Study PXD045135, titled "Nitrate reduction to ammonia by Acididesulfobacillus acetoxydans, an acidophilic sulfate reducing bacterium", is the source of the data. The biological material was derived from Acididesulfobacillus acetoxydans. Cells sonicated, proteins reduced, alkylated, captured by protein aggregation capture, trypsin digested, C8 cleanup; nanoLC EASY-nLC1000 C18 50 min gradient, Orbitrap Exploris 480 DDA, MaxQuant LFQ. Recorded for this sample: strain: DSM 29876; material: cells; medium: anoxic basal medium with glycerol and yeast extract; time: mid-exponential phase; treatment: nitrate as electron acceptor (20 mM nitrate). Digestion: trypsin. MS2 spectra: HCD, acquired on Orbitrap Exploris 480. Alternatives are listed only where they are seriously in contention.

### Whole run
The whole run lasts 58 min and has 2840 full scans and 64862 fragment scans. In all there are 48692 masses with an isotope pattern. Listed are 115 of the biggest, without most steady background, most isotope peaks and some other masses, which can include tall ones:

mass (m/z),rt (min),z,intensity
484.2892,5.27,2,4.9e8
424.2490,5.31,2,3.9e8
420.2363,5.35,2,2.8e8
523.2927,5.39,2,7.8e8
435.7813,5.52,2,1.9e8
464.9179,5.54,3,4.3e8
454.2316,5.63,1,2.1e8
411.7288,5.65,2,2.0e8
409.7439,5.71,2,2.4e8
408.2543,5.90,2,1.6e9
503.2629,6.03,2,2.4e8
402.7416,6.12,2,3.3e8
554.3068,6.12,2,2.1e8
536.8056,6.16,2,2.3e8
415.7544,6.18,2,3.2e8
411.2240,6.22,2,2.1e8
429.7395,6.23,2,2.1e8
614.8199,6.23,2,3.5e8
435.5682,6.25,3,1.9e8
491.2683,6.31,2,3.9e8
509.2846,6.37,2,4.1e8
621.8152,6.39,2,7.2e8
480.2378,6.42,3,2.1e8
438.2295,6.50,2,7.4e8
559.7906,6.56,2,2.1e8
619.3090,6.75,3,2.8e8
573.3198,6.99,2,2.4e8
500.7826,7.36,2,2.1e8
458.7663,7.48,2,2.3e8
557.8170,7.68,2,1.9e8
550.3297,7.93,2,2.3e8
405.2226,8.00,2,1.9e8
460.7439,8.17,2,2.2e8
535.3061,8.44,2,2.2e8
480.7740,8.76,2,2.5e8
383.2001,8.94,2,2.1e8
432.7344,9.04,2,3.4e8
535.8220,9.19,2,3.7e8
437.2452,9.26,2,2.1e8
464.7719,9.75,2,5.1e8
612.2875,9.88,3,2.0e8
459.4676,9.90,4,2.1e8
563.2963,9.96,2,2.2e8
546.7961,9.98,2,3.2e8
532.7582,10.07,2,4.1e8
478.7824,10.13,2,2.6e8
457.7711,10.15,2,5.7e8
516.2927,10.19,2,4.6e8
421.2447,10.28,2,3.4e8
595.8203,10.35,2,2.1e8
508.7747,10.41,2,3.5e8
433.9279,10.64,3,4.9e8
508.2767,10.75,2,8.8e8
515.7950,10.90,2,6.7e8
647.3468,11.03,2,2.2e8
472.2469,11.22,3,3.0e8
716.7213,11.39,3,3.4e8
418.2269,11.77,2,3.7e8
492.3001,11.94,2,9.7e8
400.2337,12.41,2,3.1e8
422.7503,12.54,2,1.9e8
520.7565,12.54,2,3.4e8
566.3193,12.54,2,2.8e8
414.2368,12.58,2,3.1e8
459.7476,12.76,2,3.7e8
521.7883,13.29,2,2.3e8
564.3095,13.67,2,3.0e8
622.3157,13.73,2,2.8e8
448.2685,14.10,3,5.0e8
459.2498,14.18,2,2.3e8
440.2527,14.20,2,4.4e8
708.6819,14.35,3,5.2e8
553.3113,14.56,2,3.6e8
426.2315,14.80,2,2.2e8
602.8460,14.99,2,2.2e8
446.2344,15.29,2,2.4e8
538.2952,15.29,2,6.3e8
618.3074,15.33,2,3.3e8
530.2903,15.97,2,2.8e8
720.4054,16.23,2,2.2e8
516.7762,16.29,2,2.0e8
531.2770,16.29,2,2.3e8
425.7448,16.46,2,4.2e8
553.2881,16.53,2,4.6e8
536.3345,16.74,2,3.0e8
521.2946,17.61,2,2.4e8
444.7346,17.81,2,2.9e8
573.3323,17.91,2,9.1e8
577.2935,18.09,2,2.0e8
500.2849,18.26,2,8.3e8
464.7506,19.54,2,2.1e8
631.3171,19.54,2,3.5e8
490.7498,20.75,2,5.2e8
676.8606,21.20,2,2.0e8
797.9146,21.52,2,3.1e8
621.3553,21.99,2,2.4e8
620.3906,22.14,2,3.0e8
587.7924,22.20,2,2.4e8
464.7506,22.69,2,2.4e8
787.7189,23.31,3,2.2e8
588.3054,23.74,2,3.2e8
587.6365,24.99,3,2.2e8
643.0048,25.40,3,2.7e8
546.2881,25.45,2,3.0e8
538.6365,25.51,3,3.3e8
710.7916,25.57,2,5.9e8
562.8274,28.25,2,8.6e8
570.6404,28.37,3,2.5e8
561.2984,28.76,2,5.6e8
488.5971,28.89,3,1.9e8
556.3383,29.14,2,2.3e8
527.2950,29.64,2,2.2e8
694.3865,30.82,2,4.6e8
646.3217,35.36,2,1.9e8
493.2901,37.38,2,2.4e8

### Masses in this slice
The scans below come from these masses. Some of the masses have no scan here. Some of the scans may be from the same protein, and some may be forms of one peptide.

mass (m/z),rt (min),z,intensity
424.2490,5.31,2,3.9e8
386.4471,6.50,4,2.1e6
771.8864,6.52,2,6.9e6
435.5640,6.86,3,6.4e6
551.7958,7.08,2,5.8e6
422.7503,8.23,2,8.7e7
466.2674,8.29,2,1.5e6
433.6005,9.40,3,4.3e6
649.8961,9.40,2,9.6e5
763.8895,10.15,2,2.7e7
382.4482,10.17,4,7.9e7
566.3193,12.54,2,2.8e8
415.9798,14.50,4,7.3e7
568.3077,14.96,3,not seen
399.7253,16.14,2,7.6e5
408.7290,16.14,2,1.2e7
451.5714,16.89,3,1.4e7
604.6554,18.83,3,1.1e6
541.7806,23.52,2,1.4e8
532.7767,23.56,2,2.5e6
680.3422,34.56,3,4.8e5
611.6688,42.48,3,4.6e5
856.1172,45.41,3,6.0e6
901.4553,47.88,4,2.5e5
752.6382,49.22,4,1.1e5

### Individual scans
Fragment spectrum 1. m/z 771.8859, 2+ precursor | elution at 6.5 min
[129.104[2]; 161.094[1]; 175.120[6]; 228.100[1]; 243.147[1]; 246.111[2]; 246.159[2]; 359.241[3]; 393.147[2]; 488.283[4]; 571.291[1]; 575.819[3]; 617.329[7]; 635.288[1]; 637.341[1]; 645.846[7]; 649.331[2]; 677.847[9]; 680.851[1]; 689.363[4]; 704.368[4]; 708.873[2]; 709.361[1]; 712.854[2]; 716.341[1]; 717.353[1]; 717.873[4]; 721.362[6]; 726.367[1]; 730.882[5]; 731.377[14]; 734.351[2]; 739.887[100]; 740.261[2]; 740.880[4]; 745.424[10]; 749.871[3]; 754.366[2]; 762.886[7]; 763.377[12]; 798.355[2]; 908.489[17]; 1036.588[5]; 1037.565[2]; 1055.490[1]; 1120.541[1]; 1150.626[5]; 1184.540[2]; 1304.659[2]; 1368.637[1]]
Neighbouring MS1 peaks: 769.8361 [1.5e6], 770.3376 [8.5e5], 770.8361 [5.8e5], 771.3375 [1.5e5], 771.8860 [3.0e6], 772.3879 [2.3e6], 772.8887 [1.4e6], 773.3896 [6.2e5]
Match: TSGM[+15.9949]NKYKEEIAR - 0.99
Matched peaks: a2 = 161.094; y1 = 175.120; b3-H2O = 228.100; internal NK = 243.147; b3 = 246.111; y2 = 246.159; y3 = 359.241; b4 = 393.147; y4 = 488.283; b6-CH4SO = 571.291; y9^2+ = 575.819; y5 = 617.329; b6 = 635.288; y11-CH4SO^2+ = 645.846; y10^2+ = 649.331; y11^2+ = 677.847; y12-CH4SO^2+ = 689.363; y12-NH3^2+ = 712.854; y12^2+ = 721.362; b7-CH4SO = 734.351; prec-CH4SO^2+ = 739.887; y6 = 745.424; prec-H2O^2+ = 762.886; prec-NH3^2+ = 763.377; b7 = 798.355; y7 = 908.489; y8 = 1036.588; b9 = 1055.490; b10-CH4SO = 1120.541; y9 = 1150.626; b10 = 1184.540; b12-CH4SO = 1304.659; b12 = 1368.637

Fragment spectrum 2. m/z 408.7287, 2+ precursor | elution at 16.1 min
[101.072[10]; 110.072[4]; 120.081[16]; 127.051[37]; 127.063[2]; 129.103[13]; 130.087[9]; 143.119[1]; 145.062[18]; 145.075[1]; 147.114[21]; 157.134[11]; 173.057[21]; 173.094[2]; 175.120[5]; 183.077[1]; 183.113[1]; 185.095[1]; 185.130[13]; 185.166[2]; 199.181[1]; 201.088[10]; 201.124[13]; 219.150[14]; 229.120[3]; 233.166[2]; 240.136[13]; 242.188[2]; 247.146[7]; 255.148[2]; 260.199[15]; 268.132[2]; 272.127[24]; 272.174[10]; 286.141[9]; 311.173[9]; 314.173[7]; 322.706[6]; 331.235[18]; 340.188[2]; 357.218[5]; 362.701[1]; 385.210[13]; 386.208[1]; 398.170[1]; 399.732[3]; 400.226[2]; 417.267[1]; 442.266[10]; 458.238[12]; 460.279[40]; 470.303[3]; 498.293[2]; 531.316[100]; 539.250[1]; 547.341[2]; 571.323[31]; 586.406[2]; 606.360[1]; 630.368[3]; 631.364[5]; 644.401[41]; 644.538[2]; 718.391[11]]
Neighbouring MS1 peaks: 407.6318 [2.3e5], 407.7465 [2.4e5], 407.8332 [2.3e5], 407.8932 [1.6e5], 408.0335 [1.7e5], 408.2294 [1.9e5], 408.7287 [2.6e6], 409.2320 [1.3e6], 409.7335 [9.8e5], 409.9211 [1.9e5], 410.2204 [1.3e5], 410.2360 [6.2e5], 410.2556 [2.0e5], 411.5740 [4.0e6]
Match: GDLAEALK - 0.99
Matched peaks: y1-H2O = 129.103; y1-NH3 = 130.087; a2 = 145.062; y1 = 147.114; internal LA-CO = 157.134; b2 = 173.057; internal AE-CO = 173.094; internal AE-H2O = 183.077; internal LA = 185.130; internal AE = 201.088; internal DL-CO = 201.124; internal DL = 229.120; y2-H2O = 242.188; y2 = 260.199; b3-H2O = 268.132; internal AEA = 272.127; b3 = 286.141; internal LAE = 314.173; y6^2+ = 322.706; y3 = 331.235; internal LAEA = 385.210; y4-H2O = 442.266; y4 = 460.279; y5 = 531.316; b6-H2O = 539.250; y6 = 644.401

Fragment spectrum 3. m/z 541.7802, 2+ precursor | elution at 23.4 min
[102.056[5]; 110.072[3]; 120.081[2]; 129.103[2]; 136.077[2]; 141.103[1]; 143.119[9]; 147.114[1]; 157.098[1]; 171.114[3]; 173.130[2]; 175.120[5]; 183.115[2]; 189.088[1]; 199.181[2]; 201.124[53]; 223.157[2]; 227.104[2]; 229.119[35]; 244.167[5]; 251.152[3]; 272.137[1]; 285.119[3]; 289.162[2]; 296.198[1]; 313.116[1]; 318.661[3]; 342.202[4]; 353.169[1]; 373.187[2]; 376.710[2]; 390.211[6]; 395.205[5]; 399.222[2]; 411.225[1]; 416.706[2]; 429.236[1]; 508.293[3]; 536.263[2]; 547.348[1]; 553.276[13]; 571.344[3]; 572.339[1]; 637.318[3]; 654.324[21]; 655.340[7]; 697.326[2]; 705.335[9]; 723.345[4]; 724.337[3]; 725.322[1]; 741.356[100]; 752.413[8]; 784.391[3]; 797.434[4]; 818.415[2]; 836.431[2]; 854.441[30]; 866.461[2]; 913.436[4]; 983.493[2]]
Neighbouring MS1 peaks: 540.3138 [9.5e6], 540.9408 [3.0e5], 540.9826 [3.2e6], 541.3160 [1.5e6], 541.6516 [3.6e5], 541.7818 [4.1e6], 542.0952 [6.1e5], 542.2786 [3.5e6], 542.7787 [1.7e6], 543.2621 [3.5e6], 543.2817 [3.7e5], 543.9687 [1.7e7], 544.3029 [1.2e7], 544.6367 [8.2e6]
Match: DLISTYTNR - 0.99
Matched peaks: Y immonium = 136.077; y1 = 175.120; internal ST = 189.088; a2 = 201.124; b2 = 229.119; y2-NH3 = 272.137; y2 = 289.162; y5-H2O^2+ = 318.661; b3 = 342.202; y3-NH3 = 373.187; y3 = 390.211; b4-H2O = 411.225; b4 = 429.236; y4 = 553.276; y5 = 654.324; y6-H2O = 723.345; y6 = 741.356; y7-H2O = 836.431; y7 = 854.441
Probable second peptide in the scan: ESNPFLGYR (2+), giving y3 = 395.205; y4 = 508.293; y6 = 752.413; y7 = 866.461

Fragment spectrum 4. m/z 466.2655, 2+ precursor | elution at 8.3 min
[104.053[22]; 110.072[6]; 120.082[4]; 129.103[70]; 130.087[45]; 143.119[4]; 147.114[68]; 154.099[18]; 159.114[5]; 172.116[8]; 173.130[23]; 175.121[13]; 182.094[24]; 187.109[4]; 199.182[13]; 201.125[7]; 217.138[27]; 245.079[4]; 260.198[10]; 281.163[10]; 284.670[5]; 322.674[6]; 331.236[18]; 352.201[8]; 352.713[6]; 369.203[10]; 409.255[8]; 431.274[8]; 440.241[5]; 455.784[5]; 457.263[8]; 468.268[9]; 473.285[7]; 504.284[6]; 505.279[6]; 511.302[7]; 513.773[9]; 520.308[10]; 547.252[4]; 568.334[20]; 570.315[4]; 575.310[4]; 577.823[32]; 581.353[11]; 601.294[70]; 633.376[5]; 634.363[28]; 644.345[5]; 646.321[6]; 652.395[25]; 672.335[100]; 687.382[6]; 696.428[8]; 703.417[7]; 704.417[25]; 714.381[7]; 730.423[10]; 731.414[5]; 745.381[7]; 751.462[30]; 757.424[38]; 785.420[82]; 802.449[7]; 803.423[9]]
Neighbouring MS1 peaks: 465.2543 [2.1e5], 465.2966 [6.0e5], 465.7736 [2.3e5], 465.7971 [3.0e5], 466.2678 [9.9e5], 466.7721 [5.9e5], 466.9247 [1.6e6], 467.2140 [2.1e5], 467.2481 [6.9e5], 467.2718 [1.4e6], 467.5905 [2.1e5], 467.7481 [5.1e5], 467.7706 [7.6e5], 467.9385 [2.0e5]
Match: SLREDALK - 0.99
Matched peaks: y1-H2O = 129.103; y1-NH3 = 130.087; y1 = 147.114; a2 = 173.130; b2 = 201.125; internal ED = 245.079; y2 = 260.198; y3 = 331.236; prec-H2O^2+ = 457.263; y5 = 575.310; b5 = 601.294; a6 = 644.345; b6 = 672.335; y6-NH3 = 714.381; y6 = 731.414; a7 = 757.424; b7 = 785.420

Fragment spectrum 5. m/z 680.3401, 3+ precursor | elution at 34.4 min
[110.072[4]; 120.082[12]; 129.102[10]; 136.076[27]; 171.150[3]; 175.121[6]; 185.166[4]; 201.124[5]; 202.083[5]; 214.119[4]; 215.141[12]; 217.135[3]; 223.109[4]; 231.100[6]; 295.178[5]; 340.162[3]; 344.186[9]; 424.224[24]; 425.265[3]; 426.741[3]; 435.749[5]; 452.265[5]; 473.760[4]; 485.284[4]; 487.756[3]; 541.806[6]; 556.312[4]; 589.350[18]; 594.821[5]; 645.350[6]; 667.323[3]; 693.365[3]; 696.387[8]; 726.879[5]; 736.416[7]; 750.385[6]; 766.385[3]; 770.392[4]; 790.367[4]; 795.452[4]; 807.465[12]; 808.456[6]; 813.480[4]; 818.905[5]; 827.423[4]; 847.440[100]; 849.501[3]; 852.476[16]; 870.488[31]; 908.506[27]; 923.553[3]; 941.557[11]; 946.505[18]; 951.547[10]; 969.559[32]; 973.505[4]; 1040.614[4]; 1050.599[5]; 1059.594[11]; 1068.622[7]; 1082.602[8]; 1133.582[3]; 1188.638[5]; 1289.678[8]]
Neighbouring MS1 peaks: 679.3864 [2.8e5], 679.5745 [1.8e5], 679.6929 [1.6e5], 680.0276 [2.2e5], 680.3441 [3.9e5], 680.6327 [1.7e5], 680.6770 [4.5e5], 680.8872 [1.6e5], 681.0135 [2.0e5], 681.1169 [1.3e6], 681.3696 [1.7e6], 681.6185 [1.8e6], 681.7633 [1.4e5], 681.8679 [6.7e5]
Match: SDYPNQVNNVTAFPGIFR - 0.90
Matched peaks: F immonium = 120.082; Y immonium = 136.076; y1 = 175.121; y5^2+ = 295.178; y5 = 589.350; y6 = 736.416; y7 = 807.465; y8 = 908.506
Probable second peptide in the scan: EIARPFVGVVNSYTELVPGHMHLR (4+), giving y3 = 425.265; y5 = 693.365; y6 = 750.385; y7 = 847.440; b8 = 870.488; y8 = 946.505; b9 = 969.559; y9 = 1059.594; b10 = 1068.622; y10 = 1188.638

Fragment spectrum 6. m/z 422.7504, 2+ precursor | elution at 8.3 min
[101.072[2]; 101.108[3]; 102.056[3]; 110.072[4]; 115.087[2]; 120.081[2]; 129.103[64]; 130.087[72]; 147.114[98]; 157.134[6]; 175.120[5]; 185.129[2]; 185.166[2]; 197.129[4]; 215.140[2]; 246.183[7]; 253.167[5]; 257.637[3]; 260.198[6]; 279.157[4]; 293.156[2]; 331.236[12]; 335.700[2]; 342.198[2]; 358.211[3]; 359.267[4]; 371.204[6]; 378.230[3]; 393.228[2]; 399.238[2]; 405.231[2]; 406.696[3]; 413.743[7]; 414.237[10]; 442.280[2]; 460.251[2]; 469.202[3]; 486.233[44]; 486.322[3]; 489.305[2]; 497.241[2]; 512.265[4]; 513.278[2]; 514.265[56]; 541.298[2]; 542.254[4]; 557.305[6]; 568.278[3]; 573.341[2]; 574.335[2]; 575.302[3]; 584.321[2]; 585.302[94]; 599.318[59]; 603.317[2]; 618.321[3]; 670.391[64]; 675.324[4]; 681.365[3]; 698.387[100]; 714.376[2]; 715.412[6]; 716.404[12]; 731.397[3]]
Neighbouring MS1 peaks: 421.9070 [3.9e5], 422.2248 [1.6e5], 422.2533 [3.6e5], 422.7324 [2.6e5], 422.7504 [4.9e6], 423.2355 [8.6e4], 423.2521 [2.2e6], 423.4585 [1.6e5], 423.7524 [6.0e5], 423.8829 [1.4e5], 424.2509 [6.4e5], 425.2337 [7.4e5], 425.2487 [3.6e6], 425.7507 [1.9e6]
Against scan 4, the neutral mass is about 87.03 Da lighter. The peaks in common include scan 4's y1, y2, y3 and y5. Moved by the same mass: that scan's b5 to 514.265 (b4 here), b6 to 585.302 (b5 here), b7 to 698.387 (b6 here).
Match: LREDALK - 0.99
Matched peaks: K immonium = 101.108; E immonium = 102.056; y1-H2O = 129.103; y1-NH3 = 130.087; y1 = 147.114; internal AL-CO = 157.134; internal AL = 185.129; b2-NH3 = 253.167; b4^2+ = 257.637; y2 = 260.198; b5^2+ = 293.156; y3 = 331.236; b3 = 399.238; prec-H2O^2+ = 413.743; prec-NH3^2+ = 414.237; b4-NH3 = 497.241; b4 = 514.265; a5 = 557.305; b5-NH3 = 568.278; y5 = 575.302; b5 = 585.302; a6 = 670.391; b6-NH3 = 681.365; b6 = 698.387; y6-NH3 = 714.376

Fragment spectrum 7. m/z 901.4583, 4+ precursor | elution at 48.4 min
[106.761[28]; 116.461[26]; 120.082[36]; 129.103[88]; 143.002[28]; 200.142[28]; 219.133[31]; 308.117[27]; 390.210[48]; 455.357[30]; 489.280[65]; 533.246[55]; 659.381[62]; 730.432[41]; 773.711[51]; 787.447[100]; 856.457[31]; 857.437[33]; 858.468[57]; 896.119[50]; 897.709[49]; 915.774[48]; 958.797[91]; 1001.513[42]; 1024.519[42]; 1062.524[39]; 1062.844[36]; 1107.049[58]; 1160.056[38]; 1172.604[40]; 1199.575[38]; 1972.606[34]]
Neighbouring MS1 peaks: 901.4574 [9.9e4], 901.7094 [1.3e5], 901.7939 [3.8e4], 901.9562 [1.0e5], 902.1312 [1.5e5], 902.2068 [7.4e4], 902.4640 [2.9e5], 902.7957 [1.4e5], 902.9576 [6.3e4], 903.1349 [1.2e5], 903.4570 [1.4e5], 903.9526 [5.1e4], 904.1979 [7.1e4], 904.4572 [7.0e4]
Match: SMAKDPIIFAMANPNPEILPELANEAGAAVVGTGR with a potassium ion in place of a proton (+37.956 Da) (unlocalised) - 0.40
Matched peaks: F immonium = 120.082; internal AK = 200.142; y4 = 390.210; y5 = 489.280; b5 = 533.246; y7 = 659.381; y8 = 730.432; y9 = 787.447; b8 = 856.457; y10 = 858.468; y20^2+ = 1001.513; y22^2+ = 1107.049; y13 = 1172.604; y24^2+ = 1199.575

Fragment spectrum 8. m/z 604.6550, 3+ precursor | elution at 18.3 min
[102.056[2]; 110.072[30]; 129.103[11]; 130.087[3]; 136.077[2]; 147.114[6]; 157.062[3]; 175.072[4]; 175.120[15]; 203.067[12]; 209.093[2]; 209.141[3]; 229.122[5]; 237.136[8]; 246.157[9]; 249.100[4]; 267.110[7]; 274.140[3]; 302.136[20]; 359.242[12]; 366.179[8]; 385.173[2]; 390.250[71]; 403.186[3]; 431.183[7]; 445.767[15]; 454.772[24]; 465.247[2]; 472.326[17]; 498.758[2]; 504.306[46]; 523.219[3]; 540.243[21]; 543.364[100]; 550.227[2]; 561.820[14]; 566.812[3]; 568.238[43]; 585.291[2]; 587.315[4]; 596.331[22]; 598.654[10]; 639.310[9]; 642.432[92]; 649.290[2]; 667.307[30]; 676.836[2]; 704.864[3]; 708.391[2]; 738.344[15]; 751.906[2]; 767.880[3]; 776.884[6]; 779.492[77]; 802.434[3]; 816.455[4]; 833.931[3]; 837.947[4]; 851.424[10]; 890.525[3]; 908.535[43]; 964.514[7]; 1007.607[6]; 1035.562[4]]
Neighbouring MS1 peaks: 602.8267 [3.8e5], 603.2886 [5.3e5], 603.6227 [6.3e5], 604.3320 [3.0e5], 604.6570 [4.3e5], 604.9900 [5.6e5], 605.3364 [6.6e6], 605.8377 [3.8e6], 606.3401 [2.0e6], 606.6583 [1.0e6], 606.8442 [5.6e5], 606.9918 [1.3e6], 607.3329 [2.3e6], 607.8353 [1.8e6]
Match: HTNREMVKGDLAEALK - 0.90
Matched peaks: E immonium = 102.056; H immonium = 110.072; y1-H2O = 129.103; y1-NH3 = 130.087; y1 = 147.114; b6^2+ = 385.173; b8^2+ = 498.758; prec-H2O^3+ = 598.654; b12^2+ = 676.836; b14-H2O^2+ = 767.880; b14^2+ = 776.884; y8 = 816.455; y15^2+ = 837.947
Probable second peptide in the scan: SDVEHVALLAR (2+), giving y1 = 175.120; b2 = 203.067; y2 = 246.157; b3 = 302.136; y3 = 359.242; b4 = 431.183; y4 = 472.326; y5 = 543.364; b5 = 568.238; y6 = 642.432; b6 = 667.307; b7 = 738.344; y7 = 779.492; b8 = 851.424; y8 = 908.535; b9 = 964.514; y9 = 1007.607

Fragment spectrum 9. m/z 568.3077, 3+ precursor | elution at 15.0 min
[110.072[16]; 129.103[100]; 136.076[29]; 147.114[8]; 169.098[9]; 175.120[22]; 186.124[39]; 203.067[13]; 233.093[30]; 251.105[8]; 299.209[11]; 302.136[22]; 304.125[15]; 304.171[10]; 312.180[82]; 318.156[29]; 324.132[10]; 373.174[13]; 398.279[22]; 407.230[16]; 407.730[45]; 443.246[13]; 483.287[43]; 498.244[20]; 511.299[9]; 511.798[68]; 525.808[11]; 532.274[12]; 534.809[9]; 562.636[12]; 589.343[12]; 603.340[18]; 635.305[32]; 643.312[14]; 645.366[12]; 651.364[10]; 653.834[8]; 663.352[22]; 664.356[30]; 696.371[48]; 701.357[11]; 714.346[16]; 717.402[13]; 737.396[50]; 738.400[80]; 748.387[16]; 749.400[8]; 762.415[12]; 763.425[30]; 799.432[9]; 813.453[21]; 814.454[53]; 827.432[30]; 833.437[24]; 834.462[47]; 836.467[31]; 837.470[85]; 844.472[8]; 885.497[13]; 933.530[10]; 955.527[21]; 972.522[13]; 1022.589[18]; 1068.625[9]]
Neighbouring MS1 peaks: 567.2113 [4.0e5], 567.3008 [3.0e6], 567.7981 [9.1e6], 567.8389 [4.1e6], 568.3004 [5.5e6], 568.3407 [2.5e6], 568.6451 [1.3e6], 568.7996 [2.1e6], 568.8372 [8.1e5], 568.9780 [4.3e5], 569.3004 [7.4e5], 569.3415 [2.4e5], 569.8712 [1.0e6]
Match: [+42.0106]-SLREDALKLHADHR - 0.99
Matched peaks: H immonium = 110.072; y1 = 175.120; y2 = 312.180; y5^2+ = 318.156; internal HAD = 324.132; y4 = 498.244; b9-H2O^2+ = 525.808; b9^2+ = 534.809; prec-NH3^3+ = 562.636; b10^2+ = 603.340; y5 = 635.305; b5 = 643.312; b12^2+ = 696.371; b6 = 714.346; y6 = 748.387; a7 = 799.432; b7 = 827.432; b8 = 955.527
Probable second peptide in the scan: IGKVSNTFLR (2+), giving b3 = 299.209; b4 = 398.279; y6 = 737.396; y7 = 836.467

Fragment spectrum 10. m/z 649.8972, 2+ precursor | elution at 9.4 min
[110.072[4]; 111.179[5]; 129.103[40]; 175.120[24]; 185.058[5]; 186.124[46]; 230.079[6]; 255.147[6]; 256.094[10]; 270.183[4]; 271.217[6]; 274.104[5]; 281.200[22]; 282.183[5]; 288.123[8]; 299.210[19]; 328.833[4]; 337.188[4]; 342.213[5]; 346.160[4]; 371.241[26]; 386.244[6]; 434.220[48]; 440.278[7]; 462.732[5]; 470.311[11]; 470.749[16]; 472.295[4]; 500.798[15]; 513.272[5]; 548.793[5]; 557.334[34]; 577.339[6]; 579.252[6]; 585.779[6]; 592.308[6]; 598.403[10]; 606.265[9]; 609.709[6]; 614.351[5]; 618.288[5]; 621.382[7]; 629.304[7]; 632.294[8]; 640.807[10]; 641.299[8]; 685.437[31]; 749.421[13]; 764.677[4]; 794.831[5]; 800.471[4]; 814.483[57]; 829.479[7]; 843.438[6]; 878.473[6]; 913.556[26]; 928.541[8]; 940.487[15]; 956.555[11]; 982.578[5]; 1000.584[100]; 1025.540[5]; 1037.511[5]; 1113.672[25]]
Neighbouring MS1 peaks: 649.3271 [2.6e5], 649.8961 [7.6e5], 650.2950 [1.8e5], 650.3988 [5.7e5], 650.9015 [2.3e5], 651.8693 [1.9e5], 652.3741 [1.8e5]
Match: GKISVESKVPVR - 0.99
Matched peaks: y1 = 175.120; b2 = 186.124; a3 = 271.217; b3-H2O = 281.200; b3-NH3 = 282.183; b3 = 299.210; y3 = 371.241; b4 = 386.244; y4 = 470.311; y9^2+ = 500.798; y10^2+ = 557.334; y5 = 598.403; b6 = 614.351; y11^2+ = 621.382; y6 = 685.437; y7 = 814.483; b8 = 829.479; y8 = 913.556; b9 = 928.541; y9-H2O = 982.578; y9 = 1000.584; y10 = 1113.672

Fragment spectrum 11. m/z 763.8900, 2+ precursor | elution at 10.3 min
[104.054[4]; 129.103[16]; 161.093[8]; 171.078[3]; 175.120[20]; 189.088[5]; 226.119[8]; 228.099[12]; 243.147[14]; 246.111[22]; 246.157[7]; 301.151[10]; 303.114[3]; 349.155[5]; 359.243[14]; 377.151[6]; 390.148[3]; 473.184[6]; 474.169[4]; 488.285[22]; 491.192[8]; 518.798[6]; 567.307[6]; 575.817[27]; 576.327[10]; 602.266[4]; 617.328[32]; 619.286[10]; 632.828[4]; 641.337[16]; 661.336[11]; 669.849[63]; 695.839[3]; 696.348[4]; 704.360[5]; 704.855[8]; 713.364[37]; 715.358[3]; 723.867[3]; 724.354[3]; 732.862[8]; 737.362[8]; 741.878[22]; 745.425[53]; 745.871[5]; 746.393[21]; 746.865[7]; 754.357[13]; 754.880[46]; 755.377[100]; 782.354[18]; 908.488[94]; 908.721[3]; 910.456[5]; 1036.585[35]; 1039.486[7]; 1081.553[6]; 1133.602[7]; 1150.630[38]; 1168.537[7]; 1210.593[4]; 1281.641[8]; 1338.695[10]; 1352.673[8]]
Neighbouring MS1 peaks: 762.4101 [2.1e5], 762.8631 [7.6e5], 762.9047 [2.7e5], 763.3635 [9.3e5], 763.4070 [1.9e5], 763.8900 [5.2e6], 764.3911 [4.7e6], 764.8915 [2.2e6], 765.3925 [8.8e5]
Compared with scan 1, this peptide measures about 15.99 Da lighter. Recurring here: scan 1's y3, y4, y5, y6, y7, y8, y9 and y9^2+. Shifted by that mass: that scan's b4 to 377.151, b6 to 619.286, b7 to 782.354, b9 to 1039.486, b10 to 1168.537.
Match: TSGMNKYKEEIAR - 0.99
Matched peaks: M immonium = 104.054; a2 = 161.093; b2-H2O = 171.078; y1 = 175.120; b2 = 189.088; b3-H2O = 228.099; internal NK = 243.147; b3 = 246.111; y2 = 246.157; internal GMN = 303.114; a4 = 349.155; y3 = 359.243; b4 = 377.151; internal SGMN = 390.148; b5-H2O = 473.184; b5-NH3 = 474.169; y4 = 488.285; b5 = 491.192; y8^2+ = 518.798; y9-NH3^2+ = 567.307; y9^2+ = 575.817; b6-NH3 = 602.266; y5 = 617.328; b6 = 619.286; y10-NH3^2+ = 632.828; y10^2+ = 641.337; y11-NH3^2+ = 661.336; y11^2+ = 669.849; y12-H2O^2+ = 704.360; y12-NH3^2+ = 704.855; y12^2+ = 713.364; y6 = 745.425; a7 = 754.357; prec-H2O^2+ = 754.880; prec-NH3^2+ = 755.377; b7 = 782.354; y7 = 908.488; b8 = 910.456; y8 = 1036.585; b9 = 1039.486; y9-NH3 = 1133.602; y9 = 1150.630; b10 = 1168.537; y11 = 1338.695

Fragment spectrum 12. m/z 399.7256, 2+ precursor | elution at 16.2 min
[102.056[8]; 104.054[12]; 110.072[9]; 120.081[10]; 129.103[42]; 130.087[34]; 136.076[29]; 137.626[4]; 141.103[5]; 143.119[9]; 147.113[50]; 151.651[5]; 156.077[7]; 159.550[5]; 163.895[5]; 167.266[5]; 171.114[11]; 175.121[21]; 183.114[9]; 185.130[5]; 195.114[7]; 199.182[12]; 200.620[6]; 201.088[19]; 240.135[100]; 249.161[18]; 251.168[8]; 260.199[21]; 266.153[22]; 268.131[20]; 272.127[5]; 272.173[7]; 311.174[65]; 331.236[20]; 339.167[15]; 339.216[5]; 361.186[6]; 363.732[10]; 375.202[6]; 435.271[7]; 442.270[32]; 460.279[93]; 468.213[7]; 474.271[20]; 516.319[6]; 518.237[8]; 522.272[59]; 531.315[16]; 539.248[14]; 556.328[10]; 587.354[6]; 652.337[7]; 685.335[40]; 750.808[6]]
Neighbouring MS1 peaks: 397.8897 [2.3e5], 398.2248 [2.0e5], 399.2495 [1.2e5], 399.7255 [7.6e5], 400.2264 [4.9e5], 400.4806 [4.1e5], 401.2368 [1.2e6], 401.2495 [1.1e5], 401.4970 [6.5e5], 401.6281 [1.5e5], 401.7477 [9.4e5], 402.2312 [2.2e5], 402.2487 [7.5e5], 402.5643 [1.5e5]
Compared with scan 2, this peptide measures about 18.01 Da lighter. Shared peaks include that scan's y1, y2, y3, y4 and y5. Moved by the same mass: that scan's b3 to 268.131.
Match: GD[-18.0106]LAEALK - 0.85
Matched peaks: E immonium = 102.056; y1-H2O = 129.103; y1-NH3 = 130.087; y1 = 147.113; internal LA = 185.130; internal AE = 201.088; a3 = 240.135; y2 = 260.199; b3 = 268.131; internal AEA = 272.127; a4 = 311.174; y3 = 331.236; b4 = 339.167; y4-H2O = 442.270; y4 = 460.279; b5 = 468.213; y5 = 531.315; b6 = 539.248; b7 = 652.337

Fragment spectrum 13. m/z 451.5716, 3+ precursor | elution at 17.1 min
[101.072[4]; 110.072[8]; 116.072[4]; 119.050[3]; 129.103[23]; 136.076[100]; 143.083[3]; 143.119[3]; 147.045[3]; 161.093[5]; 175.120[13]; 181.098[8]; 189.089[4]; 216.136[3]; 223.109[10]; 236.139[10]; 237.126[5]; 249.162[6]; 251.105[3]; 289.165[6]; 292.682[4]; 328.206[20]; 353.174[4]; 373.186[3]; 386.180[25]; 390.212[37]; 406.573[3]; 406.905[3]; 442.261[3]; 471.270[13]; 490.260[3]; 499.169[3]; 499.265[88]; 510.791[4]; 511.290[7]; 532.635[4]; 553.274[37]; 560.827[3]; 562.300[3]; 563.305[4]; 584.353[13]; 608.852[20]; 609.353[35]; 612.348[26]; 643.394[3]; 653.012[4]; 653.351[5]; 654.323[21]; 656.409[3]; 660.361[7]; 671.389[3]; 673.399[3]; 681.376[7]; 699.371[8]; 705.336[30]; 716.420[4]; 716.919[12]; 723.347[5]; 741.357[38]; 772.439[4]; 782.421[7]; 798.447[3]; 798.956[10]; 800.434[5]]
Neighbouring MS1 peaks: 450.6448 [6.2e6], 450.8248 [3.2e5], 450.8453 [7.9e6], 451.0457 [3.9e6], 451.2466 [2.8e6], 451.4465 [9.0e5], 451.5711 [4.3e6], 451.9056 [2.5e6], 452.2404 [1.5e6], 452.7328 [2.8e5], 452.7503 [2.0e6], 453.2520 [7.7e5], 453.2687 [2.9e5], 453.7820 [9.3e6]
Compared with scan 3, this peptide measures about 270.15 Da heavier. The peaks in common include that scan's y1, y2, y3, y4, y5 and y6. Moved by the same mass: that scan's b2 to 499.265 (b4 here), b3 to 612.348 (b5 here).
Match: NRDLISTYTNR - 0.99
Matched peaks: Y immonium = 136.076; internal ST-CO = 161.093; y1 = 175.120; internal ST = 189.089; y2 = 289.165; y3-NH3 = 373.186; b3 = 386.180; y3 = 390.212; a4 = 471.270; b4 = 499.265; y4 = 553.274; a5 = 584.353; b5 = 612.348; y5 = 654.323; b6-H2O = 681.376; y6-H2O = 723.347; y6 = 741.357; a7 = 772.439; b7-H2O = 782.421; b7 = 800.434

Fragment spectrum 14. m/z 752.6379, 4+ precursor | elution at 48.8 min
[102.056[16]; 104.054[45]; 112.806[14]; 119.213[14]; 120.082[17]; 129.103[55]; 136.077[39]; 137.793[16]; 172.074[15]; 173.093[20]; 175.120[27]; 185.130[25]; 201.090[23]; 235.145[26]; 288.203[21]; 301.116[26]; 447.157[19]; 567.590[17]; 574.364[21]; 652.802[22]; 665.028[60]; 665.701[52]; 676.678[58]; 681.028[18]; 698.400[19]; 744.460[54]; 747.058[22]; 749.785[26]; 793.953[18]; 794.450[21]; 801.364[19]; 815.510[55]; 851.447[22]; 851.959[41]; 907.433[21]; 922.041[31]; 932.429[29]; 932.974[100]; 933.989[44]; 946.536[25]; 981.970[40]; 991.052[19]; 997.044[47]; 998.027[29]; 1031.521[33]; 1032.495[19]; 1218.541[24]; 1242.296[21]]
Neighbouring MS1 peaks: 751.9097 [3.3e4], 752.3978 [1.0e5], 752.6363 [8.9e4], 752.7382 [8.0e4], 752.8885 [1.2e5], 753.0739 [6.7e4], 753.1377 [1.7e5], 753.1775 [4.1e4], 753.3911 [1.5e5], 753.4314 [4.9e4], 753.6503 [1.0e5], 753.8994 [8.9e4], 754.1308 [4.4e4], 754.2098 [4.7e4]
Match: AEMDIPVFHDDQHGTAVVVMAGLINSLK - 0.90
Matched peaks: E immonium = 102.056; M immonium = 104.054; F immonium = 120.082; y1-H2O = 129.103; a2 = 173.093; b2 = 201.090; b4 = 447.157; y5 = 574.364; y7 = 744.460; y8 = 815.510; b17^2+ = 932.429; y9 = 946.536; b18^2+ = 981.970; b19^2+ = 1031.521

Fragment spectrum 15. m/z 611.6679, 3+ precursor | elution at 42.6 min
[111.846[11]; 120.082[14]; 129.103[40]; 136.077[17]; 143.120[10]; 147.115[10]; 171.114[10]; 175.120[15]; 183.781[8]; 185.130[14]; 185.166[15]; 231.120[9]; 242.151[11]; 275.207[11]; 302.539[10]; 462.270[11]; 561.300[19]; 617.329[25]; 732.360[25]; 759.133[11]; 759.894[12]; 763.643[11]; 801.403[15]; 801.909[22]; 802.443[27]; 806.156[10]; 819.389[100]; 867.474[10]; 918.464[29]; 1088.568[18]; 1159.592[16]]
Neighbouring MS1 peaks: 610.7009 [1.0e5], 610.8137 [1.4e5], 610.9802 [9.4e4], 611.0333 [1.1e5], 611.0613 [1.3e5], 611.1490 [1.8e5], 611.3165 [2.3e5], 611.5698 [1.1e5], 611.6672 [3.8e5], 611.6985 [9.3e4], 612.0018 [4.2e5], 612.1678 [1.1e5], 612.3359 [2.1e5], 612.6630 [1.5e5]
Match: IAAAYAIAGLVSDAELER - 0.99
Matched peaks: Y immonium = 136.077; internal GL-CO = 143.120; internal GL = 171.114; y1 = 175.120; b2 = 185.130; internal IAG = 242.151; b6 = 561.300; y5 = 617.329; y6 = 732.360; b9 = 802.443; y7 = 819.389; y8 = 918.464; y10 = 1088.568; y11 = 1159.592

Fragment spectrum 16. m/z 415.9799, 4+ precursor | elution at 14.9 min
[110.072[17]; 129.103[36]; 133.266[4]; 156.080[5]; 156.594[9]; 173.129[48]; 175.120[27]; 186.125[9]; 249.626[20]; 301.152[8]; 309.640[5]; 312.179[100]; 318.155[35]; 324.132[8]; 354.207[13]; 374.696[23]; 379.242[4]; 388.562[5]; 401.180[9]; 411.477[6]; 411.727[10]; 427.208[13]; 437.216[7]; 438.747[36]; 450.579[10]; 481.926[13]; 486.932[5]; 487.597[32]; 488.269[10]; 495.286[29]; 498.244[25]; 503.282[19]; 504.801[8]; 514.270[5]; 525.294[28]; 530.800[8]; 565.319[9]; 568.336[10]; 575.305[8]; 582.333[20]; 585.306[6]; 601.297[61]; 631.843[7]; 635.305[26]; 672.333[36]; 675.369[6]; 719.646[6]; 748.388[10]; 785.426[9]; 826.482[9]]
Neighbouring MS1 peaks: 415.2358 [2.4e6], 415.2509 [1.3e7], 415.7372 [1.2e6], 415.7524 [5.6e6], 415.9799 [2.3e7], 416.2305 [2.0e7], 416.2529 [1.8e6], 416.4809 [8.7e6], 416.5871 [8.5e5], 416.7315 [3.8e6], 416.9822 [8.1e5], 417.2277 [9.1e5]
Relative to scan 9, the neutral mass is about 42.01 Da lighter. The peaks in common include that scan's y1, y2, y4, y5, y5^2+ and y6. Shifted by that mass, divided by the ion's charge: that scan's b5 to 601.297, b6 to 672.333, b7 to 785.426, b10^2+ to 582.333, b12^2+ to 675.369.
Match: SLREDALKLHADHR - 0.99
Matched peaks: H immonium = 110.072; y2^2+ = 156.594; a2 = 173.129; y1 = 175.120; y4^2+ = 249.626; b5^2+ = 301.152; y5-NH3^2+ = 309.640; y2 = 312.179; y5^2+ = 318.155; internal HAD = 324.132; y9^3+ = 354.207; y6^2+ = 374.696; b10^3+ = 388.562; internal RED = 401.180; prec-H2O^4+ = 411.477; prec-NH3^4+ = 411.727; y3 = 427.208; internal LHAD = 437.216; y7^2+ = 438.747; b12^3+ = 450.579; y12^3+ = 487.597; y8^2+ = 495.286; y4 = 498.244; b9-H2O^2+ = 504.801; y13^3+ = 525.294; y9^2+ = 530.800; b10^2+ = 582.333; b5 = 601.297; y5 = 635.305; b6 = 672.333; b12^2+ = 675.369; y6 = 748.388; b7 = 785.426

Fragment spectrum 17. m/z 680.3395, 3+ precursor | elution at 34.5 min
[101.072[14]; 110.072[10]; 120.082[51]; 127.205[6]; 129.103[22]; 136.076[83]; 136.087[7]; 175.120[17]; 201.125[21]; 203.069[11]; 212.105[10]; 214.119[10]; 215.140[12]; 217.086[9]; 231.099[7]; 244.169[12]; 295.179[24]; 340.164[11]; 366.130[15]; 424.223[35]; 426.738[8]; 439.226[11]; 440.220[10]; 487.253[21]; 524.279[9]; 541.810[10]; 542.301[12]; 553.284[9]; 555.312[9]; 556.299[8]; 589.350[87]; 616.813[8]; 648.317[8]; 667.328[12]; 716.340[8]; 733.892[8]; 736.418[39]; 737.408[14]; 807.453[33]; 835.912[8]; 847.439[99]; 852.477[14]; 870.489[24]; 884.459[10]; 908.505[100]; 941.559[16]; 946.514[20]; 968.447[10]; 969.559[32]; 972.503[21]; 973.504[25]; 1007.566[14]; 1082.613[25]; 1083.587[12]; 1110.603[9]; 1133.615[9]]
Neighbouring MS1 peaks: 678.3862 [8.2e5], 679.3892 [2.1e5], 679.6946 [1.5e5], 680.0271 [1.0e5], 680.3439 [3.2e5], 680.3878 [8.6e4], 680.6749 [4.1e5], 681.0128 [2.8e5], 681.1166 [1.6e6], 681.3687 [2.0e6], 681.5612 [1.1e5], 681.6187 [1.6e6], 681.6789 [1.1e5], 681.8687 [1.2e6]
Same precursor as scan 5 and at about the same time. Shared peaks include that scan's y1, y5, y5^2+, y6, y7 and y8.
Match: SDYPNQVNNVTAFPGIFR - 0.90
Matched peaks: Q immonium = 101.072; F immonium = 120.082; Y immonium = 136.076; y1 = 175.120; internal VT = 201.125; b2 = 203.069; internal PN = 212.105; internal VN = 214.119; y5^2+ = 295.179; internal PNQ = 340.164; b3 = 366.130; y5 = 589.350; y6 = 736.418; y7 = 807.453; y8 = 908.505; y9 = 1007.566
Probable second peptide in the scan: EIARPFVGVVNSYTELVPGHMHLR (4+), giving y7 = 847.439; b8 = 870.489; y8 = 946.514; b9 = 969.559

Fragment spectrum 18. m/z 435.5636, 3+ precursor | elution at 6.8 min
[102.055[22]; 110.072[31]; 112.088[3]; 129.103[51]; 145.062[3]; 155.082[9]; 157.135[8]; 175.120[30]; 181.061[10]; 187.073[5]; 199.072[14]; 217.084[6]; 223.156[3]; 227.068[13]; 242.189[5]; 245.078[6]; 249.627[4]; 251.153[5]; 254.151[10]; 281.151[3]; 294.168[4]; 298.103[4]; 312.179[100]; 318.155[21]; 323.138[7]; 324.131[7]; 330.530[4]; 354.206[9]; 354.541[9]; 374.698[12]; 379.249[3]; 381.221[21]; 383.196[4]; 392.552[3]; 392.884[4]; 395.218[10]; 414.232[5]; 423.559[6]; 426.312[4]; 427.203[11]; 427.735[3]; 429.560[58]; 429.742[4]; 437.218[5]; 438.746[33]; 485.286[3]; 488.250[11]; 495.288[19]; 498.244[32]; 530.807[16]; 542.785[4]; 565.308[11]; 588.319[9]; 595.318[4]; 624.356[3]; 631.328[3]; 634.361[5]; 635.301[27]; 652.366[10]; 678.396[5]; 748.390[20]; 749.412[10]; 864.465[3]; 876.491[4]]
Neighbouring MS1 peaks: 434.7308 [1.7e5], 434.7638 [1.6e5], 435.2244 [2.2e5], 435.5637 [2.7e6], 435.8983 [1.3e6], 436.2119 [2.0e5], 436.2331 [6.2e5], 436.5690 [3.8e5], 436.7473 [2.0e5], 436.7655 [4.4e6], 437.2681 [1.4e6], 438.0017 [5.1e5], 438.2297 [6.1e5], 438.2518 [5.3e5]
Relative to scan 16, the neutral mass is about 356.22 Da lighter. Shared peaks include that scan's y5, y5^2+, y6, y6^2+, y7^2+, y8^2+, y9^2+ and y9^3+. Shifted by that mass: scan 16's b5 to 245.078 (b2 here).
Match: EDALKLHADHR - 0.99
Matched peaks: a1 = 102.055; H immonium = 110.072; R-NH3 immonium = 112.088; y1 = 175.120; internal DA = 187.073; a2 = 217.084; internal LH-CO = 223.156; b2-H2O = 227.068; internal LK = 242.189; b2 = 245.078; y4^2+ = 249.627; internal LH = 251.153; y2-H2O = 294.168; b3-H2O = 298.103; y2 = 312.179; y5^2+ = 318.155; internal HAD = 324.131; y8^3+ = 330.530; y9^3+ = 354.206; y9^3+ isotope = 354.541; y6^2+ = 374.698; internal KLH = 379.249; y10^3+ = 392.552; y10^3+ isotope = 392.884; b7-H2O^2+ = 395.218; internal ALKL = 426.312; y3 = 427.203; prec-H2O^3+ = 429.560; y7-H2O^2+ = 429.742; internal LHAD = 437.218; y7^2+ = 438.746; b9-H2O^2+ = 488.250; y8^2+ = 495.288; y4 = 498.244; y9^2+ = 530.807; y10^2+ = 588.319; y5 = 635.301; b6-H2O = 652.366; y6 = 748.390; y7 = 876.491

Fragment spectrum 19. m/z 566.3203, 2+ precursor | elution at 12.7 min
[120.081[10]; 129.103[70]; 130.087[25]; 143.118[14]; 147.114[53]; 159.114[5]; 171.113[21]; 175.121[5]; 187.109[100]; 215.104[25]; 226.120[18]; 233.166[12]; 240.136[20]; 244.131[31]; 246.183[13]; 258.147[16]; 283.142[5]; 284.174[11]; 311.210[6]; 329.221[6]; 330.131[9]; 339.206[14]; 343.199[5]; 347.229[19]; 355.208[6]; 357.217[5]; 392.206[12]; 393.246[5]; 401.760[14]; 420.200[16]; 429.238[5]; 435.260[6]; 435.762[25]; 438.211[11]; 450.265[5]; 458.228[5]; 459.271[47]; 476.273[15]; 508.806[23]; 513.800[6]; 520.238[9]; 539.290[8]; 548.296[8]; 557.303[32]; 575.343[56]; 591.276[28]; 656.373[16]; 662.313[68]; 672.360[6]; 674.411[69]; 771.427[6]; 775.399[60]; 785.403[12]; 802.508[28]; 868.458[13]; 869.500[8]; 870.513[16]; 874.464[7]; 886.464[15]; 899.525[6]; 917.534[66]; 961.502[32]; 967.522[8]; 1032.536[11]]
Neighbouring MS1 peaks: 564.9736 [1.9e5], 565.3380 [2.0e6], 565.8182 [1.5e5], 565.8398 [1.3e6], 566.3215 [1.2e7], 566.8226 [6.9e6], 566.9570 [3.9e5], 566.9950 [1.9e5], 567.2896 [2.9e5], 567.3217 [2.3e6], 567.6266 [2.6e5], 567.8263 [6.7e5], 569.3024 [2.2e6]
Match: DVDKVVETVK - 0.99
Matched peaks: y1-H2O = 129.103; y1-NH3 = 130.087; y1 = 147.114; a2 = 187.109; b2 = 215.104; internal DK = 244.131; y2 = 246.183; y3-H2O = 329.221; b3 = 330.131; internal VDK = 343.199; y3 = 347.229; y7-NH3^2+ = 393.246; y7^2+ = 401.760; internal VVET = 429.238; y8-H2O^2+ = 450.265; b4 = 458.228; y8^2+ = 459.271; y4 = 476.273; y9^2+ = 508.806; b5-H2O = 539.290; y5 = 575.343; b6 = 656.373; y6 = 674.411; b7 = 785.403; y7 = 802.508; b8 = 886.464; y8-H2O = 899.525; y8 = 917.534; b9-H2O = 967.522
Probable second peptide in the scan: VASVIAASEER (2+), giving b2 = 171.113; y1 = 175.121; b3 = 258.147; b4 = 357.217; y4 = 520.238; y5 = 591.276; y6 = 662.313; y7 = 775.399; y8 = 874.464; y9 = 961.502; y10 = 1032.536

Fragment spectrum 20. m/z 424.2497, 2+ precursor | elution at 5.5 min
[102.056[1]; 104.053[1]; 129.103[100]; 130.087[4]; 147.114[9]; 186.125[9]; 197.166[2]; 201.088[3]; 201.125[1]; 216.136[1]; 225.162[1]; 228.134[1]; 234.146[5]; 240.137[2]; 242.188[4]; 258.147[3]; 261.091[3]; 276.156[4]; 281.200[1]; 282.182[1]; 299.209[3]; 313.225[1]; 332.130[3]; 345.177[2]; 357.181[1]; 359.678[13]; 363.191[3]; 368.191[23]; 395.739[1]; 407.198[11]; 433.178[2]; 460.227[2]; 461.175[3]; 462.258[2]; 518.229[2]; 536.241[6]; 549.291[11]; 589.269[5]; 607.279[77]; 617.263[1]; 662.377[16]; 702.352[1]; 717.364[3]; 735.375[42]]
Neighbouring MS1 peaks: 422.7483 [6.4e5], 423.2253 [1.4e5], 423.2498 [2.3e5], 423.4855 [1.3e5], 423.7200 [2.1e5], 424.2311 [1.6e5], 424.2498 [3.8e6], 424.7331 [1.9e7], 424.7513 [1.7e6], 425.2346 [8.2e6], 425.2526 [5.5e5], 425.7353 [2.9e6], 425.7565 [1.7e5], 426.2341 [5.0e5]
Compared with scan 10, this peptide measures about 451.29 Da lighter. Shared peaks include that scan's b2 and b3. Shifted by that mass: that scan's y6 to 234.146 (y2 here), y7 to 363.191 (y3 here), y8 to 462.258 (y4 here), y9 to 549.291 (y5 here), y10 to 662.377 (y6 here).
Match: GKISVESK - 0.99
Matched peaks: E immonium = 102.056; y1-H2O = 129.103; y1-NH3 = 130.087; y1 = 147.114; b2 = 186.125; y2-H2O = 216.136; y2 = 234.146; b3-H2O = 281.200; b3-NH3 = 282.182; b3 = 299.209; y3-H2O = 345.177; y3 = 363.191; y7^2+ = 395.739; y4 = 462.258; y5 = 549.291; y6 = 662.377
Probable second peptide in the scan: IKAEMEK (2+), giving b2 = 242.188; y2 = 276.156; b3 = 313.225; y3 = 407.198; y4 = 536.241; y5 = 607.279; b6 = 702.352; y6 = 735.375

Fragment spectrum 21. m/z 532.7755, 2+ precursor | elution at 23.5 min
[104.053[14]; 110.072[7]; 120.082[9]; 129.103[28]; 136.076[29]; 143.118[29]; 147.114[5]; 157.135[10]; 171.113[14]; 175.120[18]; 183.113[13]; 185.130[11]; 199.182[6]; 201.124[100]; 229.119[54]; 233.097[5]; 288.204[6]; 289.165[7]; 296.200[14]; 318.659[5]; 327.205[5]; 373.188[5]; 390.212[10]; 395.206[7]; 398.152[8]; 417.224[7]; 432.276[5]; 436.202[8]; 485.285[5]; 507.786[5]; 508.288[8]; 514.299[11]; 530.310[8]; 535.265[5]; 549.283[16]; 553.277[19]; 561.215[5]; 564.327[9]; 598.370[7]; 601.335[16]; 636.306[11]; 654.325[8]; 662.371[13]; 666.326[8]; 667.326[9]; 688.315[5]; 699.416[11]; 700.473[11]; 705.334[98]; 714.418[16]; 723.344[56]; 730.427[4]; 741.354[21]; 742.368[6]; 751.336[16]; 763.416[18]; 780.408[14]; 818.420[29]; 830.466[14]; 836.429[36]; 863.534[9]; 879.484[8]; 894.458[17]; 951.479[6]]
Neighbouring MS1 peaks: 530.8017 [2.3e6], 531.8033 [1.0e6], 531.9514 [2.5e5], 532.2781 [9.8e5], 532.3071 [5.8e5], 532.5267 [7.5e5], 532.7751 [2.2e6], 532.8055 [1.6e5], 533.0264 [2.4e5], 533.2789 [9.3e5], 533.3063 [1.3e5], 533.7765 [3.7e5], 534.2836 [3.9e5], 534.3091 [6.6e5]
Match: unknown

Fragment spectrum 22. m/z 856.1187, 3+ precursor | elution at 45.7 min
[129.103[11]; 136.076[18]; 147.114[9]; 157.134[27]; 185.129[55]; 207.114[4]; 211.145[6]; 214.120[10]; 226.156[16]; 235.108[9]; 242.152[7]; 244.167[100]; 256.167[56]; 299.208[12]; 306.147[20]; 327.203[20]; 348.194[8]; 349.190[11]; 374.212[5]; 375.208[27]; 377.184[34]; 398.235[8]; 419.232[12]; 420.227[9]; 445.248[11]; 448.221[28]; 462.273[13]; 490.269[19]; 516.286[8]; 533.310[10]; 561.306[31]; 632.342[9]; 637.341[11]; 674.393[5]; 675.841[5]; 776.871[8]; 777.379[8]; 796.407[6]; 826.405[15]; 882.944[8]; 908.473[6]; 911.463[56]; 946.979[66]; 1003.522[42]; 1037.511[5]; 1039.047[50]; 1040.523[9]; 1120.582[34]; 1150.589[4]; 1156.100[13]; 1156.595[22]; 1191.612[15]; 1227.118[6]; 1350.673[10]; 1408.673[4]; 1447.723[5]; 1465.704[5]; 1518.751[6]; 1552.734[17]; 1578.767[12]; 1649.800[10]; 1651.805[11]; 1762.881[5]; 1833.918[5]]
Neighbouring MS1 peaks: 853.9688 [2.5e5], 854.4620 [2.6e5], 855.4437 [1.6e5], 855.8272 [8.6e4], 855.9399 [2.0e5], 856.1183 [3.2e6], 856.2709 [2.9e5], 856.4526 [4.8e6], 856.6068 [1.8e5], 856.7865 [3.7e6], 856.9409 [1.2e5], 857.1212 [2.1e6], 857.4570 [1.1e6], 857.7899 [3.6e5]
Relative to scan 15, this peptide measures about 733.35 Da heavier. Recurring here: scan 15's b2 and b6. Moved by the same mass: scan 15's y1 to 908.473 (y7 here), y5 to 1350.673 (y11 here), y6 to 1465.704 (y12 here), y7 to 1552.734 (y13 here), y8 to 1651.805 (y14 here).
Match: IAAAYAIAGLVSDAELERDYVMPK - 0.99
Matched peaks: y1-H2O = 129.103; Y immonium = 136.076; y1 = 147.114; a2 = 157.134; b2 = 185.129; internal AY-CO = 207.114; internal AAA = 214.120; y2-H2O = 226.156; internal AY = 235.108; internal IAG = 242.152; y2 = 244.167; b3 = 256.167; a4 = 299.208; internal AAY = 306.147; b4 = 327.203; internal YAI = 348.194; y3 = 375.208; internal AAAY = 377.184; internal AYAI = 419.232; a5 = 462.273; b5 = 490.269; a6 = 533.310; b6 = 561.306; y5 = 637.341; b7 = 674.393; y11^2+ = 675.841; y13^2+ = 776.871; y13^2+ isotope = 777.379; y14^2+ = 826.405; y15^2+ = 882.944; y7 = 908.473; y16^2+ = 911.463; y17^2+ = 946.979; y18^2+ = 1003.522; y8 = 1037.511; y19^2+ = 1039.047; y20^2+ = 1120.582; y9 = 1150.589; y21^2+ = 1156.100; y21^2+ isotope = 1156.595; y22^2+ = 1191.612; y23^2+ = 1227.118; y11 = 1350.673; y12 = 1465.704; y13 = 1552.734; y14 = 1651.805

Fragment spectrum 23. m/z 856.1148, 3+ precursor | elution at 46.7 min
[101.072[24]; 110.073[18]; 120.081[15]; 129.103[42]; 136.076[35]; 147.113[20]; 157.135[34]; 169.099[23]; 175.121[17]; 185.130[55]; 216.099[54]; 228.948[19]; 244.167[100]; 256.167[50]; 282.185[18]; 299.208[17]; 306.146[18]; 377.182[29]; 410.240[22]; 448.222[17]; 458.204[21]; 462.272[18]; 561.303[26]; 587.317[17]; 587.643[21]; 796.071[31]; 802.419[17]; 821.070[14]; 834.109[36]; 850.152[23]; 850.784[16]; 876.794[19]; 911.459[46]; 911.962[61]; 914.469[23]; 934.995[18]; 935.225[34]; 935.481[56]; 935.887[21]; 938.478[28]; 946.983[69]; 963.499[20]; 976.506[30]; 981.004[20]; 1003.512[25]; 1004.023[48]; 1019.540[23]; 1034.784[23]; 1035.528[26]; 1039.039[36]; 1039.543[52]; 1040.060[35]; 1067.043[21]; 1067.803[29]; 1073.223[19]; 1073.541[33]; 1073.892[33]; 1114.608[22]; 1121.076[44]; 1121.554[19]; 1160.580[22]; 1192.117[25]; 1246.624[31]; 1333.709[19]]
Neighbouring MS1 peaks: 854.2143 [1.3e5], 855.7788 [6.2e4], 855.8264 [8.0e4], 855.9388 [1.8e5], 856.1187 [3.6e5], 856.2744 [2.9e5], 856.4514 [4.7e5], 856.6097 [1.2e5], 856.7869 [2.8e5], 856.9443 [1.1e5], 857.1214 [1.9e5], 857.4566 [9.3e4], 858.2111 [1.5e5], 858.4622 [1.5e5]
Same precursor as scan 22. Recurring here: that scan's b3, b6, y1, y2, y16^2+, y17^2+, y18^2+ and y19^2+.
Match: IAAAYAIAGLVSDAELERDYVMPK - 0.90
Matched peaks: y1-H2O = 129.103; Y immonium = 136.076; y1 = 147.113; a2 = 157.135; b2 = 185.130; y2 = 244.167; b3 = 256.167; internal AAY = 306.146; internal AAAY = 377.182; b6 = 561.303; y16^2+ = 911.459; y16^2+ isotope = 911.962; y17-NH3^2+ = 938.478; y17^2+ = 946.983; y18^2+ = 1003.512; y18^2+ isotope = 1004.023; y19^2+ = 1039.039; y19^2+ isotope = 1039.543

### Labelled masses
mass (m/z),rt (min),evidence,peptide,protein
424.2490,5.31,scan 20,GKISVESK,Malate dehydrogenase (Oxaloacetate-decarboxylating) (A0A8S0XCG2)
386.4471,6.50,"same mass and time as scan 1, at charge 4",TSGM[+15.9949]NKYKEEIAR,Malate dehydrogenase (Oxaloacetate-decarboxylating) (A0A8S0XCG2)
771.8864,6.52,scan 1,TSGM[+15.9949]NKYKEEIAR,Malate dehydrogenase (Oxaloacetate-decarboxylating) (A0A8S0XCG2)
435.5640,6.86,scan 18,EDALKLHADHR,Malate dehydrogenase (Oxaloacetate-decarboxylating) (A0A8S0XCG2)
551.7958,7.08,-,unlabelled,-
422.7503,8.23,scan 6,LREDALK,Malate dehydrogenase (Oxaloacetate-decarboxylating) (A0A8S0XCG2)
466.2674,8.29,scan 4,SLREDALK,Malate dehydrogenase (Oxaloacetate-decarboxylating) (A0A8S0XCG2)
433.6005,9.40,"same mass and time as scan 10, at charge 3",GKISVESKVPVR,Malate dehydrogenase (Oxaloacetate-decarboxylating) (A0A8S0XCG2)
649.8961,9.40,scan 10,GKISVESKVPVR,Malate dehydrogenase (Oxaloacetate-decarboxylating) (A0A8S0XCG2)
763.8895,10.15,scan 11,TSGMNKYKEEIAR,Malate dehydrogenase (Oxaloacetate-decarboxylating) (A0A8S0XCG2)
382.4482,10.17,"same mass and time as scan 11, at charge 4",TSGMNKYKEEIAR,Malate dehydrogenase (Oxaloacetate-decarboxylating) (A0A8S0XCG2)
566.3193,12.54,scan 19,DVDKVVETVK,Malate dehydrogenase (Oxaloacetate-decarboxylating) (A0A8S0XCG2)
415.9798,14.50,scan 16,SLREDALKLHADHR,Malate dehydrogenase (Oxaloacetate-decarboxylating) (A0A8S0XCG2)
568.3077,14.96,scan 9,[+42.0106]-SLREDALKLHADHR,Malate dehydrogenase (Oxaloacetate-decarboxylating) (A0A8S0XCG2)
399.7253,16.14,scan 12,GD[-18.0106]LAEALK,Malate dehydrogenase (Oxaloacetate-decarboxylating) (A0A8S0XCG2)
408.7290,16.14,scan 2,GDLAEALK,Malate dehydrogenase (Oxaloacetate-decarboxylating) (A0A8S0XCG2)
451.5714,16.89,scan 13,NRDLISTYTNR,Malate dehydrogenase (Oxaloacetate-decarboxylating) (A0A8S0XCG2)
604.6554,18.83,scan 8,HTNREMVKGDLAEALK,Malate dehydrogenase (Oxaloacetate-decarboxylating) (A0A8S0XCG2)
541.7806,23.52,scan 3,DLISTYTNR,Malate dehydrogenase (Oxaloacetate-decarboxylating) (A0A8S0XCG2)
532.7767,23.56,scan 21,unlabelled,-
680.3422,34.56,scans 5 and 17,SDYPNQVNNVTAFPGIFR,Malate dehydrogenase (Oxaloacetate-decarboxylating) (A0A8S0XCG2)
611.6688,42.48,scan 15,IAAAYAIAGLVSDAELER,Malate dehydrogenase (Oxaloacetate-decarboxylating) (A0A8S0XCG2)
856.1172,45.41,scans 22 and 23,IAAAYAIAGLVSDAELERDYVMPK,Malate dehydrogenase (Oxaloacetate-decarboxylating) (A0A8S0XCG2)
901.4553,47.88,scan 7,"SMAKDPIIFAMANPNPEILPELANEAGAAVVGTGR, carrying a potassium ion in place of a proton (+37.956 Da) at an undetermined site (only a guess)","Malate dehydrogenase (Oxaloacetate-decarboxylating) (A0A8S0XCG2), if the peptide is right"
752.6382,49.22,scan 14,AEMDIPVFHDDQHGTAVVVMAGLINSLK,Malate dehydrogenase (Oxaloacetate-decarboxylating) (A0A8S0XCG2)

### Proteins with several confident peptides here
- Scans 1, 2, 3, 4, 5, 6, 8, 9, 10, 11, 12, 13, 14, 15, 16, 17, 18, 19, 20, 22 and 23: 16 peptides of Malate dehydrogenase (Oxaloacetate-decarboxylating) (DEACI_2825, A0A8S0XCG2). These scans cover residues 2-27, 50-60, 112-121, 149-176, 225-253, 309-326 and 342-365 of its 409 residues. Scan 7 may belong here too.